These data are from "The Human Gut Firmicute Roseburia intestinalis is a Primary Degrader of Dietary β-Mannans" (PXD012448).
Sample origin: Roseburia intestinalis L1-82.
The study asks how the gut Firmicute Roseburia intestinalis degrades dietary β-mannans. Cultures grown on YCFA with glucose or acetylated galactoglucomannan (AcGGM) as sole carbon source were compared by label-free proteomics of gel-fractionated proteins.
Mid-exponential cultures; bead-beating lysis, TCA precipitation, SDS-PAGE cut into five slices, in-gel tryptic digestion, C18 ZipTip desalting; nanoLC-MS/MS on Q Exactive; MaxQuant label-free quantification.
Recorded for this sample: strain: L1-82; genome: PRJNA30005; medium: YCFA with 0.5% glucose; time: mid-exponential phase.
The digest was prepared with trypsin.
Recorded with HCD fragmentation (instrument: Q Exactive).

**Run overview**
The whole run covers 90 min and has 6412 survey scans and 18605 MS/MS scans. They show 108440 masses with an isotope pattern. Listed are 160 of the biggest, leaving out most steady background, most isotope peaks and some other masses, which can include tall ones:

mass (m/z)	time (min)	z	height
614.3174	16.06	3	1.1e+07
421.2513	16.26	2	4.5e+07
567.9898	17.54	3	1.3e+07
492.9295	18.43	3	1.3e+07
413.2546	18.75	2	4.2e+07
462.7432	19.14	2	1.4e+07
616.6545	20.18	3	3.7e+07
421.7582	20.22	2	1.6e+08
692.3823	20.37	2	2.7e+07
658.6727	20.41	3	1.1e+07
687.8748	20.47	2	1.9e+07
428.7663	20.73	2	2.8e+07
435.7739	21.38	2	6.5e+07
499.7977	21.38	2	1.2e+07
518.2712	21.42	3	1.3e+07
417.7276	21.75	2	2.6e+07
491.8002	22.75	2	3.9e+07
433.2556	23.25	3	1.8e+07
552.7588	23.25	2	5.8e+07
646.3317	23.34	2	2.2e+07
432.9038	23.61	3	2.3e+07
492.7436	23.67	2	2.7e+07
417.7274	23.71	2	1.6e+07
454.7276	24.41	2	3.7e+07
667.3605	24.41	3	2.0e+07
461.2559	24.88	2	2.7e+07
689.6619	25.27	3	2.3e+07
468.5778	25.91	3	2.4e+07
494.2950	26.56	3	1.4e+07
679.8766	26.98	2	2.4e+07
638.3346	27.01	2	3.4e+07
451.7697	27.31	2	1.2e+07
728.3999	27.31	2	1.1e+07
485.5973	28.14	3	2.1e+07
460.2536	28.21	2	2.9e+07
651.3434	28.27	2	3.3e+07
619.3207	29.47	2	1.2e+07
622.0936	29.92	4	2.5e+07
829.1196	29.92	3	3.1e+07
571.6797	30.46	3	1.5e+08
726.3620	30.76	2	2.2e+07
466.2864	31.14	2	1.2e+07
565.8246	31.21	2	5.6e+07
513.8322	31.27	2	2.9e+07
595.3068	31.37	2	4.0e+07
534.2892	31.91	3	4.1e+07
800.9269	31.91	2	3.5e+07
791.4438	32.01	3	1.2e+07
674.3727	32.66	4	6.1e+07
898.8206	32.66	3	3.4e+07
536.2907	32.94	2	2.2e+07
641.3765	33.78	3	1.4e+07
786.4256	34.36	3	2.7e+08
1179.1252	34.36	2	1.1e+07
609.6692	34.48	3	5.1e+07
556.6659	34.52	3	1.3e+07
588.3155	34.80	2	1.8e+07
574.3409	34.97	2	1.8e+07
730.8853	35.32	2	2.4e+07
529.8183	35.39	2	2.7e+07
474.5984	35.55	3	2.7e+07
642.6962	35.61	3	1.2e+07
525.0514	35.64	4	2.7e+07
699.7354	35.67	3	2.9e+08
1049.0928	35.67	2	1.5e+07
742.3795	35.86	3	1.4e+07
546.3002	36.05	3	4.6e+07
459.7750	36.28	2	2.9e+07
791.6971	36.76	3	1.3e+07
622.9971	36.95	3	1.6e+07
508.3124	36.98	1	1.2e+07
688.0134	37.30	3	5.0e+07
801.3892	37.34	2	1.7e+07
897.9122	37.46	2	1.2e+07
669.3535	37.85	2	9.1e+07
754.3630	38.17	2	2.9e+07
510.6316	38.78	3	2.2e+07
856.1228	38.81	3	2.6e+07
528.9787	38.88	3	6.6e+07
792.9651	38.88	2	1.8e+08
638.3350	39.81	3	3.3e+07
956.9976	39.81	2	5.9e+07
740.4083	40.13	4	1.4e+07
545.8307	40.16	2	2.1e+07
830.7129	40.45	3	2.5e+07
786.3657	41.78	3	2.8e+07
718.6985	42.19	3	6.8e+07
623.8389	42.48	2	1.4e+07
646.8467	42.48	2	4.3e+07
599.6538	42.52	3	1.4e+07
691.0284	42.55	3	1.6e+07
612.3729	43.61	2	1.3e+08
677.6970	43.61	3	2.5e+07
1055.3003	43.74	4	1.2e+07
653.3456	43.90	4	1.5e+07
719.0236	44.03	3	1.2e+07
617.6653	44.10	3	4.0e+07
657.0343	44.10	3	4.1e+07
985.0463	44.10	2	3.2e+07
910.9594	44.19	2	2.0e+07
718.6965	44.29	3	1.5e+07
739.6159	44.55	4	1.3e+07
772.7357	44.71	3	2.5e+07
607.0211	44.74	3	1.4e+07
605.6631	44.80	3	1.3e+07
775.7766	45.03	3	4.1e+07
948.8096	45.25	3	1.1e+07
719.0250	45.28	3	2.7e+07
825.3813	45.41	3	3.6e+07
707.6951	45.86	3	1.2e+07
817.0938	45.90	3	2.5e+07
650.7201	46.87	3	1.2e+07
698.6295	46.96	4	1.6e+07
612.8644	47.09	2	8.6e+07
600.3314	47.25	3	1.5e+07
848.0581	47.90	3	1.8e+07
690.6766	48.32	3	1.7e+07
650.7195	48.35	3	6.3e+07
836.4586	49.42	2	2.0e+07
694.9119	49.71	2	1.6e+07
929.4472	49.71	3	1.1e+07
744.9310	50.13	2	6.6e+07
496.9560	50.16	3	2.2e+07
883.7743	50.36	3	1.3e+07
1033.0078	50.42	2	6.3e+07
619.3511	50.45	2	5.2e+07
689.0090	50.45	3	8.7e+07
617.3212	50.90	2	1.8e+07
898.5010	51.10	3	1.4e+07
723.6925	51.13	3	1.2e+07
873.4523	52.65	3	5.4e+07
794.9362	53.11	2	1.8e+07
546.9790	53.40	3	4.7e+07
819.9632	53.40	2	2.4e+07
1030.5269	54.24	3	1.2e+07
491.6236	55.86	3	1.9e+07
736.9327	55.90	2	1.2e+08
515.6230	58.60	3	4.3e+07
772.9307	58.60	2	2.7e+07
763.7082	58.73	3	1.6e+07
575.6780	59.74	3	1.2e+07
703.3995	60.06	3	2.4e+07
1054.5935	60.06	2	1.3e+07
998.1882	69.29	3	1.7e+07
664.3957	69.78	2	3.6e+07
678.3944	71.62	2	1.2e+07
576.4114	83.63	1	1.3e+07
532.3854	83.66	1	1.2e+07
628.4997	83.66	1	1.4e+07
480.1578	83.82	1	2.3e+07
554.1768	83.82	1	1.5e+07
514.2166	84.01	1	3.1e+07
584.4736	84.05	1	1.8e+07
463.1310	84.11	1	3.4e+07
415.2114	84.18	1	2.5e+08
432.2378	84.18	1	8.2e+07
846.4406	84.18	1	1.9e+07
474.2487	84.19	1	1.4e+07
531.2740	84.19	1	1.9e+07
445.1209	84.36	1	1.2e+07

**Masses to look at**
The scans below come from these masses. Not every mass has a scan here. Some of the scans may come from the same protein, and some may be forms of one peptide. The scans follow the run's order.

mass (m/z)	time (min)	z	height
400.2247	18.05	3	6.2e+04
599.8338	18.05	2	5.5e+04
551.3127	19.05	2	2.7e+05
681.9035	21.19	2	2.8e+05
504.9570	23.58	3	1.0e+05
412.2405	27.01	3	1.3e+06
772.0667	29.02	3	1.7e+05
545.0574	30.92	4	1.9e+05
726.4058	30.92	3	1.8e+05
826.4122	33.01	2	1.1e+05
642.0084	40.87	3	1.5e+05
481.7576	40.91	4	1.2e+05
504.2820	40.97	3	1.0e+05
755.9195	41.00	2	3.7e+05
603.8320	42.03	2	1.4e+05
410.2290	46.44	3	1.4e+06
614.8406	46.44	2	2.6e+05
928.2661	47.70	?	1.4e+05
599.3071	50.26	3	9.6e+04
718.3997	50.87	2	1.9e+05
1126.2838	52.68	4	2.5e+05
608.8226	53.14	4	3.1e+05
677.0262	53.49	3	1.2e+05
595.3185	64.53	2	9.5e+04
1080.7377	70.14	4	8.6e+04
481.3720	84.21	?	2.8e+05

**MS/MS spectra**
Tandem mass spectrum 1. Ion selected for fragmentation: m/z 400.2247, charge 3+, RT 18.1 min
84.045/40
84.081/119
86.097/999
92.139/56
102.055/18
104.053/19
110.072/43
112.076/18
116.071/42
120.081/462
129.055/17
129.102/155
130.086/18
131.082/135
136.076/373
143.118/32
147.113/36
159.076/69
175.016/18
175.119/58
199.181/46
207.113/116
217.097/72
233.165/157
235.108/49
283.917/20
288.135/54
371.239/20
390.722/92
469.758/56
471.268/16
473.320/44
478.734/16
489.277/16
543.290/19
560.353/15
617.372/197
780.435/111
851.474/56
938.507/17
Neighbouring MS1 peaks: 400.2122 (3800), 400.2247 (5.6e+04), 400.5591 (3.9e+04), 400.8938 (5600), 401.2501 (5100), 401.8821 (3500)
Peptide call: IFSAYGSGLRK - almost certain
Interpreted peaks:
84.045/40 <?>
84.081/119 <imm. K-NH3>
86.097/999 <imm. L/I>
92.139/56 <?>
102.055/18 <?>
104.053/19 <?>
110.072/43 <?>
112.076/18 <?>
116.071/42 <?>
120.081/462 <imm. F>
129.055/17 <?>
129.102/155 <y1-H2O>
130.086/18 <y1-NH3>
131.082/135 <internal-SA-CO>
136.076/373 <imm. Y>
143.118/32 <?>
147.113/36 <y1>
159.076/69 <internal-SA>
175.016/18 <?>
175.119/58 <?>
199.181/46 <?>
207.113/116 <internal-FS-CO>
217.097/72 <internal-FS-H2O>
233.165/157 <a2>
235.108/49 <internal-FS>
283.917/20 <?>
288.135/54 <?>
371.239/20 <?>
390.722/92 <y7++>
469.758/56 <y9++>
471.268/16 <?>
473.320/44 <y4>
478.734/16 <?>
489.277/16 <?>
543.290/19 <y10++>
560.353/15 <y5>
617.372/197 <y6>
780.435/111 <y7>
851.474/56 <y8>
938.507/17 <y9>

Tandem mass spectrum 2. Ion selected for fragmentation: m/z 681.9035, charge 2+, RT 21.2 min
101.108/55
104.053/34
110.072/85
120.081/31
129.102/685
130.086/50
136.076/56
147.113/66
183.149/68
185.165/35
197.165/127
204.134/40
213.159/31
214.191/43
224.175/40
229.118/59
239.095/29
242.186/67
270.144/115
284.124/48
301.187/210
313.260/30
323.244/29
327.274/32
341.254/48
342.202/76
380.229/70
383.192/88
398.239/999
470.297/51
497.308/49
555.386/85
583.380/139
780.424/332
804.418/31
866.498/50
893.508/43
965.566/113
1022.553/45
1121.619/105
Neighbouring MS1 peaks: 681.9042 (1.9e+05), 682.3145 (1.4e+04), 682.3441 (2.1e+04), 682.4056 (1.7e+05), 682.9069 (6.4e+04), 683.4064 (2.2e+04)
Peptide call: KLEIVGGGYIVSK - less likely; else KELIVGGGYIVSK - less likely; else KELVIGGGYIVSK - less likely
Interpreted peaks, taking the likeliest candidate:
101.108/55 <a1>
104.053/34 <?>
110.072/85 <?>
120.081/31 <?>
129.102/685 <y1-H2O>
130.086/50 <y1-NH3>
136.076/56 <imm. Y>
147.113/66 <y1>
183.149/68 <?>
185.165/35 <?>
197.165/127 <?>
204.134/40 <?>
213.159/31 <?>
214.191/43 <a2>
224.175/40 <b2-H2O>
229.118/59 <?>
239.095/29 <?>
242.186/67 <b2>
270.144/115 <?>
284.124/48 <?>
301.187/210 <?>
313.260/30 <?>
323.244/29 <?>
327.274/32 <?>
341.254/48 <?>
342.202/76 <internal-EIV>
380.229/70 <?>
383.192/88 <?>
398.239/999 <?>
470.297/51 <?>
497.308/49 <?>
555.386/85 <a5>
583.380/139 <b5>
780.424/332 <y8>
804.418/31 <?>
866.498/50 <?>
893.508/43 <?>
965.566/113 <?>
1022.553/45 <?>
1121.619/105 <y11>

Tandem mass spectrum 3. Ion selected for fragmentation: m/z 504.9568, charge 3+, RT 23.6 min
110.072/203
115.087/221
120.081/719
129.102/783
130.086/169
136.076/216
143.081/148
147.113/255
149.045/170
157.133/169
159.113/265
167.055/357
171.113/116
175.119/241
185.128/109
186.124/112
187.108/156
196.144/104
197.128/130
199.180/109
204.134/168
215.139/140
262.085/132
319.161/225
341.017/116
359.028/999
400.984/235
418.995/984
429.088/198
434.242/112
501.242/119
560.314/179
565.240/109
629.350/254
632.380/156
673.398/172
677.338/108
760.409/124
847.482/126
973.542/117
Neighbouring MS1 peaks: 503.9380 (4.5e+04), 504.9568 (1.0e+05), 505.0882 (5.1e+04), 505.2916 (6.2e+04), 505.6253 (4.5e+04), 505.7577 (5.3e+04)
Peptide call: QIAAKEGVGEKNIR - less likely; else AIQRLQAEIDNIK via the M+1 peak - less likely
Interpreted peaks, taking the likeliest candidate:
110.072/203 <?>
115.087/221 <?>
120.081/719 <?>
129.102/783 <?>
130.086/169 <?>
136.076/216 <?>
143.081/148 <?>
147.113/255 <?>
149.045/170 <?>
157.133/169 <?>
159.113/265 <?>
167.055/357 <?>
171.113/116 <?>
175.119/241 <y1>
185.128/109 <?>
186.124/112 <?>
187.108/156 <?>
196.144/104 <?>
197.128/130 <?>
199.180/109 <?>
204.134/168 <?>
215.139/140 <?>
262.085/132 <?>
319.161/225 <?>
341.017/116 <?>
359.028/999 <?>
400.984/235 <?>
418.995/984 <?>
429.088/198 <?>
434.242/112 <?>
501.242/119 <?>
560.314/179 <?>
565.240/109 <?>
629.350/254 <?>
632.380/156 <?>
673.398/172 <?>
677.338/108 <?>
760.409/124 <?>
847.482/126 <?>
973.542/117 <?>

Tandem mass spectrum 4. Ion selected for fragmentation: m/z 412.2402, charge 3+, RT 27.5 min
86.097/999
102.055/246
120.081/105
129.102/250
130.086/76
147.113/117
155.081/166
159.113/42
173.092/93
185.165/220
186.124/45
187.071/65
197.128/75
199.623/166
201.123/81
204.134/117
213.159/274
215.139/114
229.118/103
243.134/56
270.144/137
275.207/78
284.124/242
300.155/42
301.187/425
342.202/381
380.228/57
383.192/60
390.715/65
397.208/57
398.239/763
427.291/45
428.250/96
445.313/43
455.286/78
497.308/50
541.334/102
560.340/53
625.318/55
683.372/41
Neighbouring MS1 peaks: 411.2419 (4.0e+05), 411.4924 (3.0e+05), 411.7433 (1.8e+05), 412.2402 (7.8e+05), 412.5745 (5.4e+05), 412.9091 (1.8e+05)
Peptide call: ELIVGGGYIVSK - less likely
Interpreted peaks:
86.097/999 <imm. L/I>
102.055/246 <a1>
120.081/105 <?>
129.102/250 <y1-H2O>
130.086/76 <y1-NH3>
147.113/117 <y1>
155.081/166 <?>
159.113/42 <?>
173.092/93 <?>
185.165/220 <?>
186.124/45 <?>
187.071/65 <?>
197.128/75 <?>
199.623/166 <?>
201.123/81 <?>
204.134/117 <?>
213.159/274 <?>
215.139/114 <a2>
229.118/103 <?>
243.134/56 <b2>
270.144/137 <?>
275.207/78 <?>
284.124/242 <?>
300.155/42 <?>
301.187/425 <?>
342.202/381 <?>
380.228/57 <?>
383.192/60 <?>
390.715/65 <y8++>
397.208/57 <?>
398.239/763 <?>
427.291/45 <a4>
428.250/96 <?>
445.313/43 <?>
455.286/78 <b4>
497.308/50 <?>
541.334/102 <?>
560.340/53 <?>
625.318/55 <?>
683.372/41 <?>

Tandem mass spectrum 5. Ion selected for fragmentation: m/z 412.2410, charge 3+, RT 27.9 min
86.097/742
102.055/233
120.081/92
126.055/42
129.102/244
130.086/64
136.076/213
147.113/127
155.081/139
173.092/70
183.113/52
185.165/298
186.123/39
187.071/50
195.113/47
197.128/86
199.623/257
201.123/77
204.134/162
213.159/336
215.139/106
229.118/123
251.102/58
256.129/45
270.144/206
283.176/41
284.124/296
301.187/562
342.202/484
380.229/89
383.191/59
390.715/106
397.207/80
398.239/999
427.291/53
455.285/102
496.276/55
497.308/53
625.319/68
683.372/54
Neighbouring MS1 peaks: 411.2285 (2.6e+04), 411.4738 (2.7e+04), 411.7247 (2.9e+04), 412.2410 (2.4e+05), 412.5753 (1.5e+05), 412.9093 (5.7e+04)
Peptide call: ELIVGGGYIVSK - less likely; else VSAKELFEALK - less likely
Interpreted peaks, taking the likeliest candidate:
86.097/742 <imm. L/I>
102.055/233 <a1>
120.081/92 <?>
126.055/42 <?>
129.102/244 <y1-H2O>
130.086/64 <y1-NH3>
136.076/213 <imm. Y>
147.113/127 <y1>
155.081/139 <?>
173.092/70 <?>
183.113/52 <?>
185.165/298 <?>
186.123/39 <?>
187.071/50 <?>
195.113/47 <?>
197.128/86 <?>
199.623/257 <?>
201.123/77 <?>
204.134/162 <?>
213.159/336 <?>
215.139/106 <a2>
229.118/123 <?>
251.102/58 <?>
256.129/45 <?>
270.144/206 <?>
283.176/41 <?>
284.124/296 <?>
301.187/562 <?>
342.202/484 <?>
380.229/89 <?>
383.191/59 <?>
390.715/106 <y8++>
397.207/80 <?>
398.239/999 <?>
427.291/53 <a4>
455.285/102 <b4>
496.276/55 <?>
497.308/53 <?>
625.319/68 <?>
683.372/54 <?>

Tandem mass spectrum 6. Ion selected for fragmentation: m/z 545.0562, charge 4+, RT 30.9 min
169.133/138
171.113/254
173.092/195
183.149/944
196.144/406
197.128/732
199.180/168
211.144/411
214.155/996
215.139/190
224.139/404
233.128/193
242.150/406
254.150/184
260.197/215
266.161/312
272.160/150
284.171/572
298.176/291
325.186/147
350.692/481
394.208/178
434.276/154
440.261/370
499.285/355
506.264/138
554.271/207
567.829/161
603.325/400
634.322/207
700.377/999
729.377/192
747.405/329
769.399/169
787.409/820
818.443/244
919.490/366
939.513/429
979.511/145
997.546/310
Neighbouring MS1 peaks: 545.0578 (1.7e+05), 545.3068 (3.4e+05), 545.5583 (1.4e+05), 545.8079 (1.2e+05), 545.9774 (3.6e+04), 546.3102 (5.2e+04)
Peptide call: QLPITEKDALAPISPYGVHK - highly likely
Interpreted peaks:
169.133/138 <?>
171.113/254 <?>
173.092/195 <?>
183.149/944 <internal-LP-CO>
196.144/406 <?>
197.128/732 <internal-IT-H2O>
199.180/168 <?>
211.144/411 <internal-LP>
214.155/996 <a2>
215.139/190 <internal-IT>
224.139/404 <b2-H2O>
233.128/193 <?>
242.150/406 <b2>
254.150/184 <?>
260.197/215 <?>
266.161/312 <y2-H2O>
272.160/150 <?>
284.171/572 <y2>
298.176/291 <internal-PIS>
325.186/147 <?>
350.692/481 <y6++>
394.208/178 <y7++>
434.276/154 <b4-H2O>
440.261/370 <y4>
499.285/355 <?>
506.264/138 <?>
554.271/207 <internal-PYGVH>
567.829/161 <?>
603.325/400 <y5>
634.322/207 <?>
700.377/999 <y6>
729.377/192 <?>
747.405/329 <?>
769.399/169 <y7-H2O>
787.409/820 <y7>
818.443/244 <?>
919.490/366 <?>
939.513/429 <?>
979.511/145 <b9-NH3>
997.546/310 <y9>

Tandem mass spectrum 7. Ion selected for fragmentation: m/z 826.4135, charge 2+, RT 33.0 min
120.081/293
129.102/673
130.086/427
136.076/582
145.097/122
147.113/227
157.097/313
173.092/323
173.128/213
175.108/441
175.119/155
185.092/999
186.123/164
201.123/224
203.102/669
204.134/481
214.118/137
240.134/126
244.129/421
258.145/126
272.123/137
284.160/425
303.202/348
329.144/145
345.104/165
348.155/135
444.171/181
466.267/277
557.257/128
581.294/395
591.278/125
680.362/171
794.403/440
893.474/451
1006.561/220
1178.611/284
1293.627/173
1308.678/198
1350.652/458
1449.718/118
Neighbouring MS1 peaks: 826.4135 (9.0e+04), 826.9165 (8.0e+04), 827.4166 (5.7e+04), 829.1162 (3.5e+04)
Peptide call: TTVGDGDIVNVDYVGK - almost certain
Interpreted peaks:
120.081/293 <?>
129.102/673 <y1-H2O>
130.086/427 <y1-NH3>
136.076/582 <imm. Y>
145.097/122 <?>
147.113/227 <y1>
157.097/313 <internal-VG>
173.092/323 <?>
173.128/213 <internal-TV-CO>
175.108/441 <a2>
175.119/155 <?>
185.092/999 <b2-H2O>
186.123/164 <y2-H2O>
201.123/224 <internal-TV>
203.102/669 <b2>
204.134/481 <y2>
214.118/137 <internal-VN>
240.134/126 <internal-TVG-H2O>
244.129/421 <?>
258.145/126 <internal-TVG>
272.123/137 <internal-VGD>
284.160/425 <b3-H2O>
303.202/348 <y3>
329.144/145 <internal-NVD>
345.104/165 <internal-GDGD>
348.155/135 <?>
444.171/181 <?>
466.267/277 <y4>
557.257/128 <?>
581.294/395 <y5>
591.278/125 <?>
680.362/171 <y6>
794.403/440 <y7>
893.474/451 <y8>
1006.561/220 <y9>
1178.611/284 <y11>
1293.627/173 <y12>
1308.678/198 <?>
1350.652/458 <y13>
1449.718/118 <y14>

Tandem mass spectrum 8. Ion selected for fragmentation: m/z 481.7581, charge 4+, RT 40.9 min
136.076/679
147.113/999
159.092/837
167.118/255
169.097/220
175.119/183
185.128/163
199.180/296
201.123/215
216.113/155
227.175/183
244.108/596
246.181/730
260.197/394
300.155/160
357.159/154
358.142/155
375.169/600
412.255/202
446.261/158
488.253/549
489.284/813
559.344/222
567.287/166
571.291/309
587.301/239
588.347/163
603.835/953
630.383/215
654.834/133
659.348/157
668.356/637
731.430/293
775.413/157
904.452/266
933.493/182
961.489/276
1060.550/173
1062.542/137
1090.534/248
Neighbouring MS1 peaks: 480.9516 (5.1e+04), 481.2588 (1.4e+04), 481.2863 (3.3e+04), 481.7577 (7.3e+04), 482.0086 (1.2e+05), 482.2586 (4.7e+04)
Peptide call: KMDLTEGIREYVGWVK - almost certain
Interpreted peaks:
136.076/679 <imm. Y>
147.113/999 <y1>
159.092/837 <imm. W>
167.118/255 <?>
169.097/220 <?>
175.119/183 <?>
185.128/163 <?>
199.180/296 <?>
201.123/215 <?>
216.113/155 <internal-GW-CO>
227.175/183 <?>
244.108/596 <internal-GW>
246.181/730 <y2>
260.197/394 <?>
300.155/160 <internal-EGI>
357.159/154 <b3-H2O>
358.142/155 <b3-NH3>
375.169/600 <b3>
412.255/202 <?>
446.261/158 <?>
488.253/549 <b4>
489.284/813 <y4>
559.344/222 <?>
567.287/166 <?>
571.291/309 <b5-H2O>
587.301/239 <b10++>
588.347/163 <y5>
603.835/953 <y10++>
630.383/215 <?>
654.834/133 <?>
659.348/157 <y11-H2O++>
668.356/637 <y11++>
731.430/293 <?>
775.413/157 <?>
904.452/266 <?>
933.493/182 <?>
961.489/276 <?>
1060.550/173 <?>
1062.542/137 <?>
1090.534/248 <?>
Probable second peptide in the scan: ILSEPAVTAIADIK (3+), giving 227.175 b2 | 260.197 y2 | 446.261 y4 | 559.344 y5 | 630.383 y6 | 731.430 y7

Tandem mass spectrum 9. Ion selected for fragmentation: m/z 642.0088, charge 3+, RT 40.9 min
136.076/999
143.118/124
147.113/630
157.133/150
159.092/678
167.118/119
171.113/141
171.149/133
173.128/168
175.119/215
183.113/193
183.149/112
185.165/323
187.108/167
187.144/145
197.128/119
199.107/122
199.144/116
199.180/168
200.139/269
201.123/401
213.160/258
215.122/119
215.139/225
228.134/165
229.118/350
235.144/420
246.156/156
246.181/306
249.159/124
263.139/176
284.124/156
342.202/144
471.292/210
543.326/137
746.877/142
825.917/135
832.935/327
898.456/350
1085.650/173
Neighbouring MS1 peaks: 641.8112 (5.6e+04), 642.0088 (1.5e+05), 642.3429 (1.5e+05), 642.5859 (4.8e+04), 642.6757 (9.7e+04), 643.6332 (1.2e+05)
Peptide call: KMDLTEGIREYVGWVK - highly likely
Interpreted peaks:
136.076/999 <imm. Y>
143.118/124 <?>
147.113/630 <y1>
157.133/150 <?>
159.092/678 <imm. W>
167.118/119 <?>
171.113/141 <?>
171.149/133 <?>
173.128/168 <?>
175.119/215 <?>
183.113/193 <?>
183.149/112 <?>
185.165/323 <?>
187.108/167 <?>
187.144/145 <?>
197.128/119 <?>
199.107/122 <?>
199.144/116 <?>
199.180/168 <?>
200.139/269 <?>
201.123/401 <?>
213.160/258 <?>
215.122/119 <?>
215.139/225 <?>
228.134/165 <?>
229.118/350 <?>
235.144/420 <?>
246.156/156 <?>
246.181/306 <y2>
249.159/124 <?>
263.139/176 <?>
284.124/156 <?>
342.202/144 <?>
471.292/210 <?>
543.326/137 <?>
746.877/142 <b13++>
825.917/135 <?>
832.935/327 <y14++>
898.456/350 <y15++>
1085.650/173 <?>

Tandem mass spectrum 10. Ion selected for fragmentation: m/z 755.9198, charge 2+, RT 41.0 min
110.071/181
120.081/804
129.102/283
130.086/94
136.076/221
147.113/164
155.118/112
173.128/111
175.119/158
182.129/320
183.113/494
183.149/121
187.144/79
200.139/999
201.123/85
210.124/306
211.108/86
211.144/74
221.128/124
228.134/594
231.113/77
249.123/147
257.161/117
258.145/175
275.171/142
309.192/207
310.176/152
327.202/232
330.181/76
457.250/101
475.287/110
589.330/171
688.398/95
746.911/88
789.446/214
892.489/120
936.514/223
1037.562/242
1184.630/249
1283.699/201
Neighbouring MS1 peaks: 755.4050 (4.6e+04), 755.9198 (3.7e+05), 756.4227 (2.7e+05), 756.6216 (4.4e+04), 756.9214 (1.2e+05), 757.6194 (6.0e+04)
Peptide call: QVVFTFTVNSIQK - almost certain
Interpreted peaks:
110.071/181 <?>
120.081/804 <imm. F>
129.102/283 <y1-H2O>
130.086/94 <y1-NH3>
136.076/221 <?>
147.113/164 <y1>
155.118/112 <?>
173.128/111 <internal-TV-CO>
175.119/158 <?>
182.129/320 <?>
183.113/494 <internal-TV-H2O>
183.149/121 <?>
187.144/79 <?>
200.139/999 <a2>
201.123/85 <internal-TV>
210.124/306 <b2-H2O>
211.108/86 <b2-NH3>
211.144/74 <?>
221.128/124 <internal-FT-CO>
228.134/594 <b2>
231.113/77 <internal-FT-H2O>
249.123/147 <internal-FT>
257.161/117 <y2-H2O>
258.145/175 <y2-NH3>
275.171/142 <y2>
309.192/207 <b3-H2O>
310.176/152 <b3-NH3>
327.202/232 <b3>
330.181/76 <?>
457.250/101 <?>
475.287/110 <y4>
589.330/171 <y5>
688.398/95 <y6>
746.911/88 <precursor-H2O++>
789.446/214 <y7>
892.489/120 <?>
936.514/223 <y8>
1037.562/242 <y9>
1184.630/249 <y10>
1283.699/201 <y11>

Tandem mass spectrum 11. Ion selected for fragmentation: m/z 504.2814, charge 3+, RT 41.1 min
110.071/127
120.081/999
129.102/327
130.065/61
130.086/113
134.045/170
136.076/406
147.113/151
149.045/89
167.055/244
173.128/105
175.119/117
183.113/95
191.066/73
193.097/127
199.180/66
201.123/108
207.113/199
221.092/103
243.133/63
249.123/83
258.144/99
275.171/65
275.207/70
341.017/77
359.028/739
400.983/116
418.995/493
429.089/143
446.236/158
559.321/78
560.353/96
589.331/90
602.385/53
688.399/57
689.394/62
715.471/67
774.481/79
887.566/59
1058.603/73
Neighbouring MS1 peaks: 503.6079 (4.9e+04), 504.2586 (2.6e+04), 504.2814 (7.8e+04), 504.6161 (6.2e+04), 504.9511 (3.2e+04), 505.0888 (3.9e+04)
Same neutral mass as scan 10, at another charge and at about the same time. Shared peaks include scan 10's y1, y2, y5 and y6.
Peptide call: QVVFTFTVNSIQK - highly likely
Interpreted peaks:
110.071/127 <?>
120.081/999 <imm. F>
129.102/327 <y1-H2O>
130.065/61 <?>
130.086/113 <y1-NH3>
134.045/170 <?>
136.076/406 <?>
147.113/151 <y1>
149.045/89 <?>
167.055/244 <?>
173.128/105 <?>
175.119/117 <?>
183.113/95 <?>
191.066/73 <?>
193.097/127 <?>
199.180/66 <?>
201.123/108 <?>
207.113/199 <?>
221.092/103 <?>
243.133/63 <?>
249.123/83 <?>
258.144/99 <y2-NH3>
275.171/65 <y2>
275.207/70 <?>
341.017/77 <?>
359.028/739 <?>
400.983/116 <?>
418.995/493 <?>
429.089/143 <?>
446.236/158 <?>
559.321/78 <?>
560.353/96 <?>
589.331/90 <y5>
602.385/53 <?>
688.399/57 <y6>
689.394/62 <?>
715.471/67 <?>
774.481/79 <?>
887.566/59 <?>
1058.603/73 <?>

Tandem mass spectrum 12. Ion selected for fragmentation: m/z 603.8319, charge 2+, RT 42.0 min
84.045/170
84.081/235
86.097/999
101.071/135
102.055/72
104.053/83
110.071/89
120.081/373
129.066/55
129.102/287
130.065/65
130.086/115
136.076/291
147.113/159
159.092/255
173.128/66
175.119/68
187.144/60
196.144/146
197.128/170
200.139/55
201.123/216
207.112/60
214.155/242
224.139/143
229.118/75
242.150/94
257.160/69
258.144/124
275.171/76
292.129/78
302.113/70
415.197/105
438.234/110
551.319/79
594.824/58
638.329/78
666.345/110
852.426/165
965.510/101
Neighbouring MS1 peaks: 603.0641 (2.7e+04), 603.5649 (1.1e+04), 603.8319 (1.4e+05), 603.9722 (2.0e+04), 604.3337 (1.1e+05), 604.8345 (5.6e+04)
Peptide call: QLLWDIYQK - almost certain
Interpreted peaks:
84.045/170 <imm. Q-NH3>
84.081/235 <imm. K-NH3>
86.097/999 <imm. L/I>
101.071/135 <a1>
102.055/72 <?>
104.053/83 <?>
110.071/89 <?>
120.081/373 <?>
129.066/55 <?>
129.102/287 <y1-H2O>
130.065/65 <?>
130.086/115 <y1-NH3>
136.076/291 <imm. Y>
147.113/159 <y1>
159.092/255 <imm. W>
173.128/66 <?>
175.119/68 <?>
187.144/60 <?>
196.144/146 <?>
197.128/170 <?>
200.139/55 <?>
201.123/216 <internal-DI-CO>
207.112/60 <?>
214.155/242 <a2>
224.139/143 <b2-H2O>
229.118/75 <internal-DI>
242.150/94 <b2>
257.160/69 <y2-H2O>
258.144/124 <y2-NH3>
275.171/76 <y2>
292.129/78 <internal-YQ>
302.113/70 <internal-WD>
415.197/105 <internal-LWD>
438.234/110 <y3>
551.319/79 <y4>
594.824/58 <precursor-H2O++>
638.329/78 <b5-H2O>
666.345/110 <y5>
852.426/165 <y6>
965.510/101 <y7>

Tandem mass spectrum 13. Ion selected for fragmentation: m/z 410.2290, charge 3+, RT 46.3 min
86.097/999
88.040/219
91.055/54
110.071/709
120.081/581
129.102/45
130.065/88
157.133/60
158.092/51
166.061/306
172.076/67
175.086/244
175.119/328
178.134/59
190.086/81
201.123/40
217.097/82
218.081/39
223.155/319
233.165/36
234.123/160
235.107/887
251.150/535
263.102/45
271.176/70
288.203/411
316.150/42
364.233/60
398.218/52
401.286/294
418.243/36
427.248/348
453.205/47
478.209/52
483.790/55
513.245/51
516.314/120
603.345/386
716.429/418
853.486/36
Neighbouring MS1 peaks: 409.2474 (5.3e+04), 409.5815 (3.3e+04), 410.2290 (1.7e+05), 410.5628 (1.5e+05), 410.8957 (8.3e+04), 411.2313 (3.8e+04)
Peptide call: DFIHISDILR - almost certain
Interpreted peaks:
86.097/999 <imm. L/I>
88.040/219 <a1>
91.055/54 <?>
110.071/709 <imm. H>
120.081/581 <imm. F>
129.102/45 <?>
130.065/88 <?>
157.133/60 <?>
158.092/51 <y1-NH3>
166.061/306 <?>
172.076/67 <?>
175.086/244 <?>
175.119/328 <y1>
178.134/59 <?>
190.086/81 <?>
201.123/40 <internal-IS>
217.097/82 <?>
218.081/39 <?>
223.155/319 <internal-IH-CO>
233.165/36 <?>
234.123/160 <?>
235.107/887 <a2>
251.150/535 <internal-IH>
263.102/45 <b2>
271.176/70 <y2-NH3>
288.203/411 <y2>
316.150/42 <internal-ISD>
364.233/60 <internal-IHI>
398.218/52 <internal-FIH>
401.286/294 <y3>
418.243/36 <y7-H2O++>
427.248/348 <y7++>
453.205/47 <?>
478.209/52 <?>
483.790/55 <y8++>
513.245/51 <b4>
516.314/120 <y4>
603.345/386 <y5>
716.429/418 <y6>
853.486/36 <y7>

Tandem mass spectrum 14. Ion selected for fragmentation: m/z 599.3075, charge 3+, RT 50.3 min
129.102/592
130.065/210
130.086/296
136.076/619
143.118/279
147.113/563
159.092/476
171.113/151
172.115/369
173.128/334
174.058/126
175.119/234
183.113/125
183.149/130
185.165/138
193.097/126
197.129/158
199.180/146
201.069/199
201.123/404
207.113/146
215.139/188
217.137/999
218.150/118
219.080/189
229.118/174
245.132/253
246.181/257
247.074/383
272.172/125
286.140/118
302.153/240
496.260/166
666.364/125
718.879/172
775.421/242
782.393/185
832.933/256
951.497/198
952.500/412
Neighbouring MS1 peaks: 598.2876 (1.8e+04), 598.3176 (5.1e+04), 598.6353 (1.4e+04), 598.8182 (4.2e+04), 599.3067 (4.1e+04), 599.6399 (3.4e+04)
Against scan 8, the neutral mass is about 128.10 Da lighter. Recurring here: scan 8's y1 and y2. Moved by the same mass: scan 8's b3 to 247.074 (b2 here).
Peptide call: MDLTEGIREYVGWVK - highly likely
Interpreted peaks:
129.102/592 <y1-H2O>
130.065/210 <?>
130.086/296 <y1-NH3>
136.076/619 <imm. Y>
143.118/279 <?>
147.113/563 <y1>
159.092/476 <imm. W>
171.113/151 <?>
172.115/369 <?>
173.128/334 <?>
174.058/126 <?>
175.119/234 <?>
183.113/125 <?>
183.149/130 <?>
185.165/138 <?>
193.097/126 <?>
197.129/158 <?>
199.180/146 <?>
201.069/199 <?>
201.123/404 <?>
207.113/146 <?>
215.139/188 <?>
217.137/999 <?>
218.150/118 <?>
219.080/189 <a2>
229.118/174 <?>
245.132/253 <?>
246.181/257 <y2>
247.074/383 <b2>
272.172/125 <?>
286.140/118 <?>
302.153/240 <?>
496.260/166 <?>
666.364/125 <?>
718.879/172 <y12++>
775.421/242 <y13++>
782.393/185 <?>
832.933/256 <y14++>
951.497/198 <?>
952.500/412 <?>

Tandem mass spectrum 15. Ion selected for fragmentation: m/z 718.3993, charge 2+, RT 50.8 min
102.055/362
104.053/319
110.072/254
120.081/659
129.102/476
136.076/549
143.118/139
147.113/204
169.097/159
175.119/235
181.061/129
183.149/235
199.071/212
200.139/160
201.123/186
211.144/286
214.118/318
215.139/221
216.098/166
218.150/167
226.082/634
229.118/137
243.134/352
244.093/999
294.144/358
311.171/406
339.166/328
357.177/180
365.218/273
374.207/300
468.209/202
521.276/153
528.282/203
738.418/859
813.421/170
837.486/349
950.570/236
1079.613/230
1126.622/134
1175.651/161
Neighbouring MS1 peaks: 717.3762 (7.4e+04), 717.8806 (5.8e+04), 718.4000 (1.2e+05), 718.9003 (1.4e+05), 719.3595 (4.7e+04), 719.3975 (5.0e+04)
Peptide call: ENIEIVPLYFAK - almost certain
Interpreted peaks:
102.055/362 <a1>
104.053/319 <?>
110.072/254 <?>
120.081/659 <imm. F>
129.102/476 <y1-H2O>
136.076/549 <imm. Y>
143.118/139 <?>
147.113/204 <y1>
169.097/159 <?>
175.119/235 <?>
181.061/129 <?>
183.149/235 <internal-PL-CO>
199.071/212 <?>
200.139/160 <y2-H2O>
201.123/186 <y2-NH3>
211.144/286 <internal-PL>
214.118/318 <?>
215.139/221 <internal-IE-CO>
216.098/166 <a2>
218.150/167 <y2>
226.082/634 <b2-H2O>
229.118/137 <?>
243.134/352 <internal-IE>
244.093/999 <b2>
294.144/358 <?>
311.171/406 <?>
339.166/328 <b3-H2O>
357.177/180 <b3>
365.218/273 <y3>
374.207/300 <internal-PLY>
468.209/202 <b4-H2O>
521.276/153 <internal-PLYF>
528.282/203 <y4>
738.418/859 <y6>
813.421/170 <?>
837.486/349 <y7>
950.570/236 <y8>
1079.613/230 <y9>
1126.622/134 <?>
1175.651/161 <?>

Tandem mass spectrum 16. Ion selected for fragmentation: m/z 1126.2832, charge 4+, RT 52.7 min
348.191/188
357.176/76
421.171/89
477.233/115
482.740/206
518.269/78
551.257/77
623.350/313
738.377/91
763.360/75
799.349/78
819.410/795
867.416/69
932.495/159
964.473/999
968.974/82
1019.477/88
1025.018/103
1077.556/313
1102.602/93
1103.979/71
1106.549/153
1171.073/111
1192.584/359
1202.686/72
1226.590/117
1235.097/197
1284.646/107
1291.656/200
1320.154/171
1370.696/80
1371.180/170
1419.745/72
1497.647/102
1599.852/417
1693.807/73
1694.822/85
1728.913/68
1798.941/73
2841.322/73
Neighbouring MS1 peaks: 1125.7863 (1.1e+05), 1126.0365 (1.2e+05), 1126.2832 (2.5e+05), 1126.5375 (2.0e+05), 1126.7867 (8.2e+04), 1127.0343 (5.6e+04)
Peptide call: SFLESQASSNKDSDTYTAVQEYLLENC[Carbamidomethyl]KVDIPEDYLTAR via the M+2 peak - more likely than not; else SFLESQASSN[Deamidated]KDSDTYTAVQEYLLENC[Carbamidomethyl]KVDIPEDYLTAR via the M+1 peak - less likely
Interpreted peaks, taking the likeliest candidate:
348.191/188 <b3>
357.176/76 <internal-VQE>
421.171/89 <internal-QEY>
477.233/115 <b4>
482.740/206 <y8++>
518.269/78 <?>
551.257/77 <?>
623.350/313 <y5>
738.377/91 <y6>
763.360/75 <b7>
799.349/78 <b15++>
819.410/795 <?>
867.416/69 <y7>
932.495/159 <?>
964.473/999 <y8>
968.974/82 <?>
1019.477/88 <?>
1025.018/103 <y17++>
1077.556/313 <y9>
1102.602/93 <?>
1103.979/71 <?>
1106.549/153 <y18++>
1171.073/111 <y19++>
1192.584/359 <y10>
1202.686/72 <?>
1226.590/117 <y20-NH3++>
1235.097/197 <y20++>
1284.646/107 <y21++>
1291.656/200 <y11>
1320.154/171 <y22++>
1370.696/80 <?>
1371.180/170 <?>
1419.745/72 <y12>
1497.647/102 <?>
1599.852/417 <?>
1693.807/73 <y14>
1694.822/85 <y14 isotope>
1728.913/68 <?>
1798.941/73 <?>
2841.322/73 <?>

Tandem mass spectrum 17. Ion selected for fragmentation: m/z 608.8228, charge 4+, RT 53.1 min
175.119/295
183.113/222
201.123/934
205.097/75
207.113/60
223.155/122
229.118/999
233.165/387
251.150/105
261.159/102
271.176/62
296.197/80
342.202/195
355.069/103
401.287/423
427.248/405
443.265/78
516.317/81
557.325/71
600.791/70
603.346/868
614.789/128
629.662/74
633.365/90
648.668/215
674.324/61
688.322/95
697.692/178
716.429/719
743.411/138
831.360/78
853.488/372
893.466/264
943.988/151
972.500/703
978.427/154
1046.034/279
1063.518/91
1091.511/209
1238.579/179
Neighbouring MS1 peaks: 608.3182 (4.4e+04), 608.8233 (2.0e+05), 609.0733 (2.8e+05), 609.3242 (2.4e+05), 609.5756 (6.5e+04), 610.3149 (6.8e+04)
Compared with scan 13, the neutral mass is about 1203.60 Da heavier. Shared peaks include that scan's y1, y3, y4, y5, y6, y7 and y7++.
Peptide call: IDLFGTGNETRDFIHISDILR - almost certain
Interpreted peaks:
175.119/295 <y1>
183.113/222 <?>
201.123/934 <a2>
205.097/75 <internal-FG>
207.113/60 <?>
223.155/122 <internal-IH-CO>
229.118/999 <b2>
233.165/387 <internal-LF-CO>
251.150/105 <internal-IH>
261.159/102 <internal-LF>
271.176/62 <y2-NH3>
296.197/80 <?>
342.202/195 <b3>
355.069/103 <?>
401.287/423 <y3>
427.248/405 <y7++>
443.265/78 <?>
516.317/81 <y4>
557.325/71 <y9++>
600.791/70 <?>
603.346/868 <y5>
614.789/128 <?>
629.662/74 <y16+++>
633.365/90 <?>
648.668/215 <y17+++>
674.324/61 <?>
688.322/95 <?>
697.692/178 <y18+++>
716.429/719 <y6>
743.411/138 <y12++>
831.360/78 <?>
853.488/372 <y7>
893.466/264 <y15++>
943.988/151 <y16++>
972.500/703 <y17++>
978.427/154 <?>
1046.034/279 <y18++>
1063.518/91 <?>
1091.511/209 <?>
1238.579/179 <?>

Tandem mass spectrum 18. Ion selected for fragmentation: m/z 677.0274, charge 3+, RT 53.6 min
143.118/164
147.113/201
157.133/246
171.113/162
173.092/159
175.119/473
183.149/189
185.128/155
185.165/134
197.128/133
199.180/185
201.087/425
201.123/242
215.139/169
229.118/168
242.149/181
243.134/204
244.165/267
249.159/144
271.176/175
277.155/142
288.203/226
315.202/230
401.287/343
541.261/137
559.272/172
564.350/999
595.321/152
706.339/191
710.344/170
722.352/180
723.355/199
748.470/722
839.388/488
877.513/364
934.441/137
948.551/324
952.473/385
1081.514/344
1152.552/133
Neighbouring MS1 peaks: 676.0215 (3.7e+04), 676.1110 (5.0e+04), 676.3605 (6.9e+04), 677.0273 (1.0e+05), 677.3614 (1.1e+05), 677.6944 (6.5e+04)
Peptide call: SGLSHLDELEAEAIYIIR - almost certain
Interpreted peaks:
143.118/164 <internal-GL-CO>
147.113/201 <?>
157.133/246 <internal-AI-CO>
171.113/162 <internal-GL>
173.092/159 <internal-EA-CO>
175.119/473 <y1>
183.149/189 <?>
185.128/155 <internal-AI>
185.165/134 <?>
197.128/133 <?>
199.180/185 <?>
201.087/425 <internal-EA>
201.123/242 <internal-LS>
215.139/169 <internal-EL-CO>
229.118/168 <internal-LD>
242.149/181 <?>
243.134/204 <internal-EL>
244.165/267 <?>
249.159/144 <internal-IY-CO>
271.176/175 <y2-NH3>
277.155/142 <internal-IY>
288.203/226 <y2>
315.202/230 <?>
401.287/343 <y3>
541.261/137 <b10++>
559.272/172 <?>
564.350/999 <y4>
595.321/152 <b6>
706.339/191 <?>
710.344/170 <b7>
722.352/180 <?>
723.355/199 <?>
748.470/722 <y6>
839.388/488 <b8>
877.513/364 <y7>
934.441/137 <?>
948.551/324 <y8>
952.473/385 <b9>
1081.514/344 <b10>
1152.552/133 <b11>

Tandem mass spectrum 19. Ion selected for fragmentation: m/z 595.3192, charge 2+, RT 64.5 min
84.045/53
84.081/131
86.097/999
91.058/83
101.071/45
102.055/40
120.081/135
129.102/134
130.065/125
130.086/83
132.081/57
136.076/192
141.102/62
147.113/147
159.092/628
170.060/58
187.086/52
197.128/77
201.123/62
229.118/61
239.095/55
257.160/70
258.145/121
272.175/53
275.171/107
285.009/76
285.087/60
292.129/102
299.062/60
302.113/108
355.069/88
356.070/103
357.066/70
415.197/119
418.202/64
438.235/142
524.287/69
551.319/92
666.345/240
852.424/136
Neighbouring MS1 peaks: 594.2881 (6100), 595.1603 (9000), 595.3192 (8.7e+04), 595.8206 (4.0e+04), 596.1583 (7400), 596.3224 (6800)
Against scan 12, the neutral mass is about 17.03 Da lighter. Shared peaks include scan 12's y1, y2, y3, y4, y5 and y6.
Peptide call: [Gln->pyro-Glu]-QLLWDIYQK - almost certain
Interpreted peaks:
84.045/53 <a1>
84.081/131 <imm. K-NH3>
86.097/999 <imm. L/I>
91.058/83 <?>
101.071/45 <imm. Q>
102.055/40 <?>
120.081/135 <?>
129.102/134 <y1-H2O>
130.065/125 <?>
130.086/83 <y1-NH3>
132.081/57 <?>
136.076/192 <imm. Y>
141.102/62 <?>
147.113/147 <y1>
159.092/628 <imm. W>
170.060/58 <?>
187.086/52 <?>
197.128/77 <a2>
201.123/62 <internal-DI-CO>
229.118/61 <internal-DI>
239.095/55 <?>
257.160/70 <y2-H2O>
258.145/121 <y2-NH3>
272.175/53 <?>
275.171/107 <y2>
285.009/76 <?>
285.087/60 <?>
292.129/102 <internal-YQ>
299.062/60 <?>
302.113/108 <internal-WD>
355.069/88 <?>
356.070/103 <?>
357.066/70 <?>
415.197/119 <internal-LWD>
418.202/64 <y6-NH3++>
438.235/142 <y3>
524.287/69 <b4>
551.319/92 <y4>
666.345/240 <y5>
852.424/136 <y6>

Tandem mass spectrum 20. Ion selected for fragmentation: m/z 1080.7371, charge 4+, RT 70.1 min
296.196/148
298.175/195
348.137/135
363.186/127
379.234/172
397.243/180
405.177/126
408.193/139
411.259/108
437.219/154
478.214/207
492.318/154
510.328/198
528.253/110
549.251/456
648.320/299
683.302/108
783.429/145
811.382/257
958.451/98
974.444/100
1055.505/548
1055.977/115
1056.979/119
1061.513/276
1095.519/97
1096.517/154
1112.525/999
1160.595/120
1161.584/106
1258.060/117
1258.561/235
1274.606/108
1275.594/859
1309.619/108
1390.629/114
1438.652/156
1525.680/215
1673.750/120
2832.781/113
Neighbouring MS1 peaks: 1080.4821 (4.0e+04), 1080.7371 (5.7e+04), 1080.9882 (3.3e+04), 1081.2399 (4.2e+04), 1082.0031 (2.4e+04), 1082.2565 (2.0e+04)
Peptide call: VPVTITGDYDVDDQDAKDYFEQMFSYYGPFYVADDTK via the M+2 peak - almost certain
Interpreted peaks:
296.196/148 <b3>
298.175/195 <internal-PVT>
348.137/135 <?>
363.186/127 <y3>
379.234/172 <b4-H2O>
397.243/180 <b4>
405.177/126 <internal-FEQ>
408.193/139 <internal-PFY>
411.259/108 <internal-PVTI>
437.219/154 <?>
478.214/207 <y4>
492.318/154 <b5-H2O>
510.328/198 <b5>
528.253/110 <y9++>
549.251/456 <y5>
648.320/299 <y6>
683.302/108 <?>
783.429/145 <b8>
811.382/257 <y7>
958.451/98 <y8>
974.444/100 <b18++>
1055.505/548 <y9>
1055.977/115 <b19++>
1056.979/119 <?>
1061.513/276 <b10>
1095.519/97 <?>
1096.517/154 <?>
1112.525/999 <y10>
1160.595/120 <?>
1161.584/106 <?>
1258.060/117 <b22++>
1258.561/235 <y11-NH3>
1274.606/108 <?>
1275.594/859 <?>
1309.619/108 <?>
1390.629/114 <b13>
1438.652/156 <y12>
1525.680/215 <y13>
1673.750/120 <?>
2832.781/113 <?>

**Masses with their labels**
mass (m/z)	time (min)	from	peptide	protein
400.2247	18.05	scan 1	IFSAYGSGLRK	NAD-dependent epimerase/dehydratase family protein (A0A413SJB5)
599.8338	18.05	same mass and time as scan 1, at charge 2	IFSAYGSGLRK	NAD-dependent epimerase/dehydratase family protein (A0A413SJB5)
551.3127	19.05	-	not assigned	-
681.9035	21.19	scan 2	KLEIVGGGYIVSK (only a guess)	-
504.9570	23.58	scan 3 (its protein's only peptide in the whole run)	QIAAKEGVGEKNIR (only a guess)	RNA polymerase sigma factor, sigma-70 family (C7GGR9), if the peptide is right (rests on one peptide)
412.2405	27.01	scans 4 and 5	ELIVGGGYIVSK (only a guess)	Glycosyltransferase (A0A6L6L8F3), if the peptide is right
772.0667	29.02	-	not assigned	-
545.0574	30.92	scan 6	QLPITEKDALAPISPYGVHK	NAD-dependent epimerase/dehydratase family protein (A0A413SJB5)
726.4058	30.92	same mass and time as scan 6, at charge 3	QLPITEKDALAPISPYGVHK	NAD-dependent epimerase/dehydratase family protein (A0A413SJB5)
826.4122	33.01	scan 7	TTVGDGDIVNVDYVGK	peptidylprolyl isomerase (C7G8Y1)
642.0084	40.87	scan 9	KMDLTEGIREYVGWVK	NAD-dependent epimerase/dehydratase family protein (A0A413SJB5)
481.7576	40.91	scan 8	KMDLTEGIREYVGWVK	NAD-dependent epimerase/dehydratase family protein (A0A413SJB5)
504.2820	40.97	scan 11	QVVFTFTVNSIQK	peptidylprolyl isomerase (C7G8Y1)
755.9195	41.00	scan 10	QVVFTFTVNSIQK	peptidylprolyl isomerase (C7G8Y1)
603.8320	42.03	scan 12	QLLWDIYQK	NAD-dependent epimerase/dehydratase family protein (A0A413SJB5)
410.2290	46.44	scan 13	DFIHISDILR	NAD-dependent epimerase/dehydratase family protein (A0A413SJB5)
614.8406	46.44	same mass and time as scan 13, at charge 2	DFIHISDILR	NAD-dependent epimerase/dehydratase family protein (A0A413SJB5)
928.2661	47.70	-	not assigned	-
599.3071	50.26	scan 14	MDLTEGIREYVGWVK	NAD-dependent epimerase/dehydratase family protein (A0A413SJB5)
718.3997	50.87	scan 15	ENIEIVPLYFAK	cysD
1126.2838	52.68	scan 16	SFLESQASSNKDSDTYTAVQEYLLENC[Carbamidomethyl]KVDIPEDYLTAR via the M+2 peak (uncertain)	peptidylprolyl isomerase (C7G8Y1)
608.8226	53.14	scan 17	IDLFGTGNETRDFIHISDILR	NAD-dependent epimerase/dehydratase family protein (A0A413SJB5)
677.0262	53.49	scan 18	SGLSHLDELEAEAIYIIR	cysD
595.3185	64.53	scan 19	[Gln->pyro-Glu]-QLLWDIYQK	NAD-dependent epimerase/dehydratase family protein (A0A413SJB5)
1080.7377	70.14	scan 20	VPVTITGDYDVDDQDAKDYFEQMFSYYGPFYVADDTK via the M+2 peak	peptidylprolyl isomerase (C7G8Y1)
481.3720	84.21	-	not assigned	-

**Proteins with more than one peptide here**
- Scans 1, 6, 8, 9, 12, 13, 14, 17 and 19: 7 peptides of NAD-dependent epimerase/dehydratase family protein (DW927_08015, A0A413SJB5). These scans cover residues 126-145, 168-187, 194-214 and 286-301 of its 304 residues.
- Scans 7, 10, 11, 16 and 20: 4 peptides of peptidylprolyl isomerase (tig_2, C7G8Y1). These scans cover residues 73-125, 192-204 and 234-272 of its 427 residues.
- Scans 15 and 18: 2 peptides of Sulfate adenylyltransferase subunit 2 (cysD, C7G8H2). These scans cover residues 2-19 and 198-209 of its 299 residues.